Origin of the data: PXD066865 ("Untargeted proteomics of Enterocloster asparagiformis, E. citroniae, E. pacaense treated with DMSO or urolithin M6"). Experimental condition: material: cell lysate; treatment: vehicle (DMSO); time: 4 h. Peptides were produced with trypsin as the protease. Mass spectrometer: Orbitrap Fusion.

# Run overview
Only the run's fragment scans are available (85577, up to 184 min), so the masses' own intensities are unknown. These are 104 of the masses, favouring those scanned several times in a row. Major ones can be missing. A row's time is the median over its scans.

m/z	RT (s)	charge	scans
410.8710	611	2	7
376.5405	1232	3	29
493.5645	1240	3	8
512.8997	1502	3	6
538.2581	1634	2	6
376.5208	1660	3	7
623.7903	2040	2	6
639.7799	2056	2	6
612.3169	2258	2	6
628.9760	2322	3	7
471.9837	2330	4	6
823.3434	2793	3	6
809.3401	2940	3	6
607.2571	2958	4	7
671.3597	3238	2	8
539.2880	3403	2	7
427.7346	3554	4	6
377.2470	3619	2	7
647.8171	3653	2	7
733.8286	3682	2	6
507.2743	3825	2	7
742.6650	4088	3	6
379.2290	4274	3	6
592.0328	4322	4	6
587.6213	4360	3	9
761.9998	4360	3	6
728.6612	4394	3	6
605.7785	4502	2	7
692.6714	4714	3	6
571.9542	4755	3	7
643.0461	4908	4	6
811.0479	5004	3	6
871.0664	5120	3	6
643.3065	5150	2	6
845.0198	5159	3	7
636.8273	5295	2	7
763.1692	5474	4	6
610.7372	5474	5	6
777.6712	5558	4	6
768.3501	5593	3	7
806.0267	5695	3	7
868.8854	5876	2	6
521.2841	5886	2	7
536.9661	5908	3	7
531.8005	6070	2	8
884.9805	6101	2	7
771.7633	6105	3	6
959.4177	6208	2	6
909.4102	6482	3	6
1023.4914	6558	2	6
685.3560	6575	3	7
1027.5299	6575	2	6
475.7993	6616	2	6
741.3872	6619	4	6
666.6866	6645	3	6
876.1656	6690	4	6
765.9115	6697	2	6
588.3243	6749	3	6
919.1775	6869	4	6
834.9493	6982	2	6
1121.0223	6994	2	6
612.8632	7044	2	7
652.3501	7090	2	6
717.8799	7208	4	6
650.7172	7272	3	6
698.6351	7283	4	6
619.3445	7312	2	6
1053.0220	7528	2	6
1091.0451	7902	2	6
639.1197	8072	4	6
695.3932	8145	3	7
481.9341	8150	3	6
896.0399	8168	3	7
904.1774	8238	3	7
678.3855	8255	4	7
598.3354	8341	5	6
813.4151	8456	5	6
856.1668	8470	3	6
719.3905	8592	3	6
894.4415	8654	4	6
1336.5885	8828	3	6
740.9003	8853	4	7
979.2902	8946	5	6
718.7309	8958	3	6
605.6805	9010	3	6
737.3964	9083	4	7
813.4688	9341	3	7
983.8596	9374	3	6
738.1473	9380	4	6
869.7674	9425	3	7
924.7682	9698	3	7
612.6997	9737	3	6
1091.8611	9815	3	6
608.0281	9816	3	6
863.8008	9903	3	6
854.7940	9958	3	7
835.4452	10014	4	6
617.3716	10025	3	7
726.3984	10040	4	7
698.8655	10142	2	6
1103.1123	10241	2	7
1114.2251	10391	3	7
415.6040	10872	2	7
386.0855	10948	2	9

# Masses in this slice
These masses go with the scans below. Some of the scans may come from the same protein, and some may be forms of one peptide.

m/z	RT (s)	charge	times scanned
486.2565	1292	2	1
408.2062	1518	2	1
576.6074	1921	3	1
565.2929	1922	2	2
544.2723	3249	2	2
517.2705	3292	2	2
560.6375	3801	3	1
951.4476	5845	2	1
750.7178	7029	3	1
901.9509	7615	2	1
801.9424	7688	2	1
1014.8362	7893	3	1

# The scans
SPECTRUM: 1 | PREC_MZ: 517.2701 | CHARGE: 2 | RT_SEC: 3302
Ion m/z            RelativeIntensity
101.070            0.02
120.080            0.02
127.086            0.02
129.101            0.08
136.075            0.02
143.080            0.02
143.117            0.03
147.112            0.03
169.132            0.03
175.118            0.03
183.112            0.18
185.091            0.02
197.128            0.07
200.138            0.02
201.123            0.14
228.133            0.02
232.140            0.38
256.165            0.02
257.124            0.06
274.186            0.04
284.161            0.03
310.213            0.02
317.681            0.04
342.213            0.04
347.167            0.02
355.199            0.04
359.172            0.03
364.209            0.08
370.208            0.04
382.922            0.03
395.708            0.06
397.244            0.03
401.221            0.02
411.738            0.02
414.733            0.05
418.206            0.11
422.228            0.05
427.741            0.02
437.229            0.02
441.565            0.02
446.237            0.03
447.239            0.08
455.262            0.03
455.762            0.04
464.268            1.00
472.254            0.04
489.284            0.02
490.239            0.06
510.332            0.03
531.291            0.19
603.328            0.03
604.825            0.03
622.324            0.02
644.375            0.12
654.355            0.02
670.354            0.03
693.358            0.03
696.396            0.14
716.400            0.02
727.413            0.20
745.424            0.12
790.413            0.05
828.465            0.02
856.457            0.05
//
Proposed peptides:
#1 AATPAEFAGAK, about even, 60%
Peak assignments: 120.080 immonium F; 129.101 y1-H2O; 143.080 b2; 147.112 y1; 200.138 y2-H2O; 201.123 y2-NH3; 395.708 y8++; 437.229 y9-H2O++; 446.237 y9++; 622.324 y6; 693.358 y7; 790.413 y8

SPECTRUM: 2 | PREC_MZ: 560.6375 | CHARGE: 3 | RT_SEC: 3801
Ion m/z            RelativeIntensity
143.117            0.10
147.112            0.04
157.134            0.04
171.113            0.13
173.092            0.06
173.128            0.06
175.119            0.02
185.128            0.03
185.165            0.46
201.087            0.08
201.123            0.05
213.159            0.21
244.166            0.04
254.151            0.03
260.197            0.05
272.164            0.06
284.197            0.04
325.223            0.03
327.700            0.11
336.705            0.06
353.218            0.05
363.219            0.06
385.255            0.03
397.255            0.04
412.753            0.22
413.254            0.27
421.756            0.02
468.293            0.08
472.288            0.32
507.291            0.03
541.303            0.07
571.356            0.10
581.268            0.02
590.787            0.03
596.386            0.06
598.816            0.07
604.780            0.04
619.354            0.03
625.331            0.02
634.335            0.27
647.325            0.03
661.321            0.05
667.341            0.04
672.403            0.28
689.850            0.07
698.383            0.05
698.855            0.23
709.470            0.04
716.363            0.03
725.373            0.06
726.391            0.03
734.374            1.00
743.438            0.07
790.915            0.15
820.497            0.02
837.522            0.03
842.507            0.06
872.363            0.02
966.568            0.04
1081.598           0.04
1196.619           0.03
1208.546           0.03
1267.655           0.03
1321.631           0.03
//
Proposed peptides:
#1 VLAEADDEQLKAHLK, almost certain, 99%
Peak assignments: 147.112 y1; 157.134 int LA-CO; 173.092 int AE-CO; 185.128 int LA; 185.165 a2; 201.087 int AE; 213.159 b2; 260.197 y2; 284.197 b3; 397.255 y3; 468.293 y4; 541.303 y9++; 596.386 y5; 598.816 y10++; 625.331 y11-H2O++; 634.335 y11++; 689.850 y12-H2O++; 698.855 y12++; 709.470 y6; 725.373 y13-H2O++; 734.374 y13++; 790.915 y14++; 820.497 y7-NH3; 837.522 y7; 966.568 y8; 1081.598 y9; 1196.619 y10; 1267.655 y11

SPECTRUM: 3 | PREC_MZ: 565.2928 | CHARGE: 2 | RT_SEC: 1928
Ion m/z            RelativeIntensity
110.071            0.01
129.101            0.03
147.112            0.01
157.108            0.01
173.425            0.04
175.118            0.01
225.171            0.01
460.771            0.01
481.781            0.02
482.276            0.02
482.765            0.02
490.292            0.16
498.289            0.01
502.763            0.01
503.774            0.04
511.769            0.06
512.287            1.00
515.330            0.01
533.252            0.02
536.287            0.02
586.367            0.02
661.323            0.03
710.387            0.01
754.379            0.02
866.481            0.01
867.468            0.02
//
Proposed peptides: no peptide assigned

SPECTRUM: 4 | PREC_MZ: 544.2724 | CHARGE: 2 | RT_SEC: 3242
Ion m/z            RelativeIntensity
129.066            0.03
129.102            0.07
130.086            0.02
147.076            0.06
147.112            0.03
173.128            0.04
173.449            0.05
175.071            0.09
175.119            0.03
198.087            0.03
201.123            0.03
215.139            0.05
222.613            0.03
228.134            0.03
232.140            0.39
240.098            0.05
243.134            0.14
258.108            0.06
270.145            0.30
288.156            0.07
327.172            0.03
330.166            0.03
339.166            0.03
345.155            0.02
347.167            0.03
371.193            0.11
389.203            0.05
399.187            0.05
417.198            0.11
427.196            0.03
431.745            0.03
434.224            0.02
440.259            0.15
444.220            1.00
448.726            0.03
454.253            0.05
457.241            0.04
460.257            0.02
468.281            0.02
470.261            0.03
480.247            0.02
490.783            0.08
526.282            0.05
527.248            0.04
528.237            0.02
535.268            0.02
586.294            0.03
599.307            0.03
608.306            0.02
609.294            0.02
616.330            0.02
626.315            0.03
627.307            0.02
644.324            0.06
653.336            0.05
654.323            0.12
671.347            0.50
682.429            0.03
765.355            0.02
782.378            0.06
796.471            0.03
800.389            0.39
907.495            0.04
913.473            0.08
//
Proposed peptides:
#1 SSLEQVPDGR, almost certain, 99%
Peak assignments: 147.076 a2; 173.128 int SL-CO; 175.071 b2; 175.119 y1; 201.123 int SL; 215.139 int LE-CO; 228.134 int QV; 232.140 y2; 240.098 int EQ-H2O; 243.134 int LE; 258.108 int EQ; 270.145 b3-H2O; 288.156 b3; 327.172 y6-H2O++; 330.166 int SLE; 347.167 y3; 371.193 int LEQ; 389.203 a4; 399.187 b4-H2O; 417.198 b4; 427.196 y4-NH3; 444.220 y4; 448.726 y8-NH3++; 457.241 y8++; 470.261 int LEQV; 527.248 b5-H2O; 535.268 prec-H2O++; 616.330 a6; 626.315 b6-H2O; 644.324 b6; 653.336 y6-H2O; 654.323 y6-NH3; 671.347 y6; 782.378 y7-H2O; 800.389 y7; 913.473 y8

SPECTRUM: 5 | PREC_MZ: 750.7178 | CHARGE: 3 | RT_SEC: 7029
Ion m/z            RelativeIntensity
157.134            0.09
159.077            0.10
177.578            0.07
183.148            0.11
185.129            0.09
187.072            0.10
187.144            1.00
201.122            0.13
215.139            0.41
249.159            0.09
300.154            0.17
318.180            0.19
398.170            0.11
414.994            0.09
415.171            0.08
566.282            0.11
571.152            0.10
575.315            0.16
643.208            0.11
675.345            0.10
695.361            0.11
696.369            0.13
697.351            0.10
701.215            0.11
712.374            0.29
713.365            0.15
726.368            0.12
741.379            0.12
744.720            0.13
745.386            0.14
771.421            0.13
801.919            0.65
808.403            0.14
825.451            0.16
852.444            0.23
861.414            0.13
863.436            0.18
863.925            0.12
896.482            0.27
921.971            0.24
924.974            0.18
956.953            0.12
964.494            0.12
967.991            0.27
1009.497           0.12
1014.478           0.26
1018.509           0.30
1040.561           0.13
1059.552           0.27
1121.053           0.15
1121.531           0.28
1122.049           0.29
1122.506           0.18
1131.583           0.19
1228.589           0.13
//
Proposed peptides:
#1 TLTSGSTPIDFAYAIHSAVGNK, almost certain, 99%
Peak assignments: 157.134 int AI-CO; 159.077 int SA; 185.129 int AI; 187.144 a2; 215.139 b2; 318.180 y3; 575.315 y6; 712.374 y7; 744.720 prec-H2O+++; 745.386 b8; 801.919 y15++; 825.451 y8; 852.444 y16++; 896.482 y9; 967.991 y19++; 1009.497 y20-H2O++; 1018.509 y20++; 1059.552 y10

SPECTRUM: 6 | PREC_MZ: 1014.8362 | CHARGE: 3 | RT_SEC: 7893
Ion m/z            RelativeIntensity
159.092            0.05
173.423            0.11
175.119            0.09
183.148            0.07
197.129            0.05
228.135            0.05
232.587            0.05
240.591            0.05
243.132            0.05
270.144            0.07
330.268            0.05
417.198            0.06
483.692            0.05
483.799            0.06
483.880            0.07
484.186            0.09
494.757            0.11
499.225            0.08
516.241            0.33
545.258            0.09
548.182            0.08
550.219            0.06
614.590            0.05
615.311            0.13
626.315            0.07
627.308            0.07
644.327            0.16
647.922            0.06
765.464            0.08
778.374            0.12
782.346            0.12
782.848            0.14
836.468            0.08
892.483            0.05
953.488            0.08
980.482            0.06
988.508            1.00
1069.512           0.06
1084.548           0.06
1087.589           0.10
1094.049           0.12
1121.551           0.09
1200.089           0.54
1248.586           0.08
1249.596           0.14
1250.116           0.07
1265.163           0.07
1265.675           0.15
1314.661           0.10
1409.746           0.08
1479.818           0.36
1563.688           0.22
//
Against scan 4, this peptide measures about 1954.96 Da heavier. Shared peaks include that scan's b4, b6 and y1.
Proposed peptides:
#1 SSLEQVPDGRLILAPGC[+58.0055]C[+58.0055]VPLYVPEDR, highly likely, 90%
Peak assignments: 175.119 y1; 197.129 int VP; 228.135 int QV; 243.132 int LE; 270.144 b3-H2O; 417.198 b4; 494.757 y8++; 516.241 y4; 545.258 b5; 615.311 y5; 626.315 b6-H2O; 644.327 b6; 778.374 y6; 782.346 y13++; 782.848 y13++ isotope; 988.508 y8; 1087.589 y9; 1094.049 y19++; 1200.089 y21++; 1248.586 y10; 1479.818 b14; 1563.688 y13

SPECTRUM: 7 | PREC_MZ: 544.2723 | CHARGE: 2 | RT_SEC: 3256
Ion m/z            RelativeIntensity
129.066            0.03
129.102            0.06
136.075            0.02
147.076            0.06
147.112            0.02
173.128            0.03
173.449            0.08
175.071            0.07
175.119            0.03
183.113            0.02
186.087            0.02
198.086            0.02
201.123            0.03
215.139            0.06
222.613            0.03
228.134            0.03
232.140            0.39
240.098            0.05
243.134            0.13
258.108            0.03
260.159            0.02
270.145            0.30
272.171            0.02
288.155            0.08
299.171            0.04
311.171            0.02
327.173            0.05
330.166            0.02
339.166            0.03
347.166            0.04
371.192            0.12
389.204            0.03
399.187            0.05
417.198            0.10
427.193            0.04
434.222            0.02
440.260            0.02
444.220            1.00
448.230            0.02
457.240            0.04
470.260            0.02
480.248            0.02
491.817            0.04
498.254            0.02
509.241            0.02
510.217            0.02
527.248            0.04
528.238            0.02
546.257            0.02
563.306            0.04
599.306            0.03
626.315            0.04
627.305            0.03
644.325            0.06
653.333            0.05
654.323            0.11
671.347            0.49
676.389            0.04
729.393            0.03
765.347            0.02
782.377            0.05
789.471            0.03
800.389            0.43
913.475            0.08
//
Same precursor as scan 4 and at about the same time. Recurring here: that scan's y1, y2, y3, y4, y6, y7, y8 and y8++.
Proposed peptides:
#1 SSLEQVPDGR, almost certain, 99%
Peak assignments: 147.076 a2; 173.128 int SL-CO; 175.071 b2; 175.119 y1; 183.113 int SL-H2O; 201.123 int SL; 215.139 int LE-CO; 228.134 int QV; 232.140 y2; 240.098 int EQ-H2O; 243.134 int LE; 258.108 int EQ; 260.159 a3; 270.145 b3-H2O; 288.155 b3; 327.173 y6-H2O++; 330.166 int SLE; 347.166 y3; 371.192 int LEQ; 389.204 a4; 399.187 b4-H2O; 417.198 b4; 427.193 y4-NH3; 444.220 y4; 457.240 y8++; 470.260 int LEQV; 527.248 b5-H2O; 626.315 b6-H2O; 644.325 b6; 653.333 y6-H2O; 654.323 y6-NH3; 671.347 y6; 782.377 y7-H2O; 800.389 y7; 913.475 y8

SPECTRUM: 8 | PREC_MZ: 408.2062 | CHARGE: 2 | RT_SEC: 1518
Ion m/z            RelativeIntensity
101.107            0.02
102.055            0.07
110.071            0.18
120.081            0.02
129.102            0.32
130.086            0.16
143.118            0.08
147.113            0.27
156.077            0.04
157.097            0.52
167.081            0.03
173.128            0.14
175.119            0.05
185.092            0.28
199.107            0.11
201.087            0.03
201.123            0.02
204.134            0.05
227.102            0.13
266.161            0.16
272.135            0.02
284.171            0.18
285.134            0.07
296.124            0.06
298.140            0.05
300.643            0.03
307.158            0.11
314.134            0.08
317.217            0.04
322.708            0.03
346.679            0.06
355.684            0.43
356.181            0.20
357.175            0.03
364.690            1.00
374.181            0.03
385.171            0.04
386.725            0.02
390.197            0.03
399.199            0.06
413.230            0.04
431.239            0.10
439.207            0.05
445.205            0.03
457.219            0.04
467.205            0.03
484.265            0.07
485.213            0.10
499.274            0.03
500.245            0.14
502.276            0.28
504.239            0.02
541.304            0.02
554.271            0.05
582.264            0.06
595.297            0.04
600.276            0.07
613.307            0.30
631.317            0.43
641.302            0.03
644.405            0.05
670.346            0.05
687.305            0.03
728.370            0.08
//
Proposed peptides:
#1 SPEAFHK, almost certain, 99%
Peak assignments: 101.107 immonium K; 102.055 immonium E; 110.071 immonium H; 120.081 immonium F; 129.102 y1-H2O; 130.086 y1-NH3; 147.113 y1; 157.097 a2; 167.081 b2-H2O; 185.092 b2; 199.107 int PE-CO; 201.087 int EA; 227.102 int PE; 266.161 y2-H2O; 284.171 y2; 285.134 int FH; 296.124 b3-H2O; 298.140 int PEA; 307.158 y5-H2O++; 314.134 b3; 355.684 y6-H2O++; 357.175 a4; 364.690 y6++; 385.171 b4; 399.199 prec-H2O++; 413.230 y3-H2O; 431.239 y3; 445.205 int PEAF; 484.265 y4-H2O; 485.213 int EAFH; 502.276 y4; 582.264 int PEAFH; 613.307 y5-H2O; 631.317 y5; 728.370 y6

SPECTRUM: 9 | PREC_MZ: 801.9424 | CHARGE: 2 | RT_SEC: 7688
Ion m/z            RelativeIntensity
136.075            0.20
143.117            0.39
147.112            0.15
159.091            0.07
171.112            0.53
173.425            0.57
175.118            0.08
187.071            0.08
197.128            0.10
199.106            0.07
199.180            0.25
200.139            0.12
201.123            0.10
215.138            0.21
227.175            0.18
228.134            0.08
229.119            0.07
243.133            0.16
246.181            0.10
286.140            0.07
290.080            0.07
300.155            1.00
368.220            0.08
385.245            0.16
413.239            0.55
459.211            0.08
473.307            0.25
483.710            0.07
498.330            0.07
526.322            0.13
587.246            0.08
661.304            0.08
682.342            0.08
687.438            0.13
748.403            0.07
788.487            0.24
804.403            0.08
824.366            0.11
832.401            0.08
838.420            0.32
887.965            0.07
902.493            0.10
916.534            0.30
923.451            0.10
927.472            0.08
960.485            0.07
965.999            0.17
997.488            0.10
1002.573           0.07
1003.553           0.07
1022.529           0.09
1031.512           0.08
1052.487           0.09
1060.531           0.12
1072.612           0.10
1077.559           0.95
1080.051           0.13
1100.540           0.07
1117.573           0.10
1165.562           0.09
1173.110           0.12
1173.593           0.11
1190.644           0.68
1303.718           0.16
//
Proposed peptides:
#1 GLEIIC[+58.0055]QTTINLVK, highly likely, 90%
Peak assignments: 143.117 a2; 147.112 y1; 171.112 b2; 197.128 int TI-H2O; 199.180 int II-CO; 200.139 int IN-CO; 215.138 int TI; 227.175 int II; 228.134 int IN; 243.133 int LE; 246.181 y2; 290.080 int C[+58.0055]Q; 300.155 b3; 385.245 a4; 413.239 b4; 473.307 y4; 498.330 a5; 526.322 b5; 687.438 y6; 788.487 y7; 1060.531 y9-NH3; 1077.559 y9; 1190.644 y10; 1303.718 y11

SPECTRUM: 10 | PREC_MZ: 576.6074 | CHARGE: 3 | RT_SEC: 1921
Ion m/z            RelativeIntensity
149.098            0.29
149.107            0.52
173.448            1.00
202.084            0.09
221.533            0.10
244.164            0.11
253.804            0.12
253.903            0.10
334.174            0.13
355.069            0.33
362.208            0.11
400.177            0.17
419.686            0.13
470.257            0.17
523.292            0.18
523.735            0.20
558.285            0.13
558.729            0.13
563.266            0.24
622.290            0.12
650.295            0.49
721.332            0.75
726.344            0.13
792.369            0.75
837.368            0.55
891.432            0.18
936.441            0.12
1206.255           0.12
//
Proposed peptides:
#1 YKESGSGQVAASSEEAK, highly likely, 90%
Peak assignments: 563.266 y5; 650.295 y6; 721.332 y7; 792.369 y8; 837.368 b8; 891.432 y9; 936.441 b9

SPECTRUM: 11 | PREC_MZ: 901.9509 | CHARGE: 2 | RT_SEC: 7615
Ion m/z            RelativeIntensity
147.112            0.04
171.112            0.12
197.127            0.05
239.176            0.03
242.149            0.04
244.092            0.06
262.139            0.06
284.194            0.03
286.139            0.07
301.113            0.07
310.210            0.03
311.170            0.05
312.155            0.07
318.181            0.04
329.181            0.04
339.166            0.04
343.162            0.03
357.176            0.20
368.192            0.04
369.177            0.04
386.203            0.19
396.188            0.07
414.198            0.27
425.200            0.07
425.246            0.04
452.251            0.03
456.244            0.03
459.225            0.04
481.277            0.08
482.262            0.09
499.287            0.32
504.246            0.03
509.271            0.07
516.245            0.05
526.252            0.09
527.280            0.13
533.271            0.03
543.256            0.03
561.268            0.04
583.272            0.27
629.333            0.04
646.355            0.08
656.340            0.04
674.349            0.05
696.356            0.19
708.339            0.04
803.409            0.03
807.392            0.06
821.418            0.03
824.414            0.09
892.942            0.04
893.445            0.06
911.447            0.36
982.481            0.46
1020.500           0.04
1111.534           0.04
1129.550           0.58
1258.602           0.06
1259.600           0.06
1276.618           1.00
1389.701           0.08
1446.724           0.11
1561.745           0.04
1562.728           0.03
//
Proposed peptides:
#1 LGADGIFFASQLGTYDK, almost certain, 99%
Peak assignments: 147.112 y1; 171.112 b2; 242.149 b3; 244.092 int GAD; 262.139 y2; 286.139 int DGI; 301.113 int GADG; 318.181 int GIF; 329.181 a4; 339.166 b4-H2O; 357.176 b4; 386.203 a5; 396.188 b5-H2O; 414.198 b5; 425.200 y3; 499.287 a6; 509.271 b6-H2O; 526.252 y4; 527.280 b6; 583.272 y5; 646.355 a7; 656.340 b7-H2O; 674.349 b7; 696.356 y6; 803.409 b8-H2O; 807.392 y7-NH3; 821.418 b8; 824.414 y7; 892.942 prec-H2O++; 893.445 prec-NH3++; 911.447 y8; 982.481 y9; 1111.534 y10-H2O; 1129.550 y10; 1258.602 y11-H2O; 1259.600 y11-NH3; 1276.618 y11; 1389.701 y12; 1446.724 y13; 1561.745 y14

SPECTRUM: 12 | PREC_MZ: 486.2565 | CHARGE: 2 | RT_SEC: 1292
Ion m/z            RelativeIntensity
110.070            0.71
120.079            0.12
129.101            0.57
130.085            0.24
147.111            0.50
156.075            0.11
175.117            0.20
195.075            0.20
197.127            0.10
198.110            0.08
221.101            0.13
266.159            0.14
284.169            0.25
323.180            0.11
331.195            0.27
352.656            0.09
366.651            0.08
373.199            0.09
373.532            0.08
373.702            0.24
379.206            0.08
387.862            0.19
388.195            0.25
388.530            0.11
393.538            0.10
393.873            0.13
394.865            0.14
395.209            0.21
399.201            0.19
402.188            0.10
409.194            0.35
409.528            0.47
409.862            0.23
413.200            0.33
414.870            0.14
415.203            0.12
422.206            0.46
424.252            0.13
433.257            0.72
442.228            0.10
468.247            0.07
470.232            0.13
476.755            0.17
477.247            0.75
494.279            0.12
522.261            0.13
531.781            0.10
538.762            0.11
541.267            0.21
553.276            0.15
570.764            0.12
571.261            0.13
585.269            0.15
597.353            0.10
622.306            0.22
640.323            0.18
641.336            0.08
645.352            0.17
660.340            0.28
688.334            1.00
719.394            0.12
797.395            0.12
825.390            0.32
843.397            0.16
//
Compared with scan 8, this peptide measures about 156.10 Da heavier. Recurring here: scan 8's y1 and y2. Moved by the same mass: scan 8's b3 to 470.232 (b4 here), b4 to 541.267 (b5 here).
Proposed peptides:
#1 RSPEAFHK, highly likely, 90%
Peak assignments: 110.070 immonium H; 120.079 immonium F; 129.101 y1-H2O; 130.085 y1-NH3; 147.111 y1; 266.159 y2-H2O; 284.169 y2; 323.180 b3-H2O; 399.201 y7-H2O++; 413.200 b7++; 470.232 b4; 477.247 prec-H2O++; 541.267 b5; 660.340 a6; 688.334 b6; 797.395 a7; 825.390 b7

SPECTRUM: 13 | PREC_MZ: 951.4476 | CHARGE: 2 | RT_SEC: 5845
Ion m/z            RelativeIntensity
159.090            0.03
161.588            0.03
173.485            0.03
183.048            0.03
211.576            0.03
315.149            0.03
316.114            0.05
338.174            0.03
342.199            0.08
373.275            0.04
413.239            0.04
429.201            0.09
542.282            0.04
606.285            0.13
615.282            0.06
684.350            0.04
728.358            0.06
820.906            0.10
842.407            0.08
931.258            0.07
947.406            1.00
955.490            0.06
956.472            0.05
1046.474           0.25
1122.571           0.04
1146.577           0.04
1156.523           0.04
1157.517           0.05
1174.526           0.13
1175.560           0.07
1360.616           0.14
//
Proposed peptides:
#1 LIDAEWQVPEDGTSGER, highly likely, 90%
Peak assignments: 159.090 immonium W; 316.114 int DAE; 342.199 b3; 413.239 b4; 429.201 int IDAE; 542.282 b5; 606.285 y6; 728.358 b6; 947.406 y9; 955.490 b8; 1046.474 y10; 1156.523 y11-H2O; 1157.517 y11-NH3; 1174.526 y11; 1360.616 y12

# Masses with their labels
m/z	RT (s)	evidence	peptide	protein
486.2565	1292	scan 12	RSPEAFHK	Uroporphyrinogen decarboxylase family protein (A0ABV1D8I5)
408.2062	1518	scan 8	SPEAFHK	Uroporphyrinogen decarboxylase family protein (A0ABV1D8I5)
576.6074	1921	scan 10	YKESGSGQVAASSEEAK	GTP diphosphokinase (C0CUW5)
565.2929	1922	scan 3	unassigned	-
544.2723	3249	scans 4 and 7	SSLEQVPDGR	Uroporphyrinogen decarboxylase family protein (A0ABV1D8I5)
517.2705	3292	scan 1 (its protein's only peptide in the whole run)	AATPAEFAGAK (uncertain)	Tripartite ATP-independent transporter DctP family solute receptor (A0ABV2G169), if the peptide is right (rests on one peptide)
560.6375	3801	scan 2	VLAEADDEQLKAHLK	Uroporphyrinogen decarboxylase family protein (A0ABV1D8I5)
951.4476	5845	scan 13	LIDAEWQVPEDGTSGER	GTP diphosphokinase (C0CUW5)
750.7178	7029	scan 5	TLTSGSTPIDFAYAIHSAVGNK	GTP diphosphokinase (C0CUW5)
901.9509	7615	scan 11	LGADGIFFASQLGTYDK	Uroporphyrinogen decarboxylase family protein (A0ABV1D8I5)
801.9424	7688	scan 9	GLEIIC[+58.0055]QTTINLVK	Uroporphyrinogen decarboxylase family protein (A0ABV1D8I5)
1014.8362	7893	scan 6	SSLEQVPDGRLILAPGC[+58.0055]C[+58.0055]VPLYVPEDR	Uroporphyrinogen decarboxylase family protein (A0ABV1D8I5)

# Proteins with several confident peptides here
- Scans 2, 4, 6, 7, 8, 9, 11 and 12: 7 peptides of Uroporphyrinogen decarboxylase family protein (WMQ36_17155, A0ABV1D8I5, Enterocloster hominis). These scans cover residues 22-43, 48-64 and 144-185 of its 196 residues.
- Scans 5, 10 and 13: 3 peptides of GTP diphosphokinase (CLOSTASPAR_00654, C0CUW5, [Clostridium] asparagiforme). These scans cover residues 365-381, 427-448 and 668-684 of its 762 residues.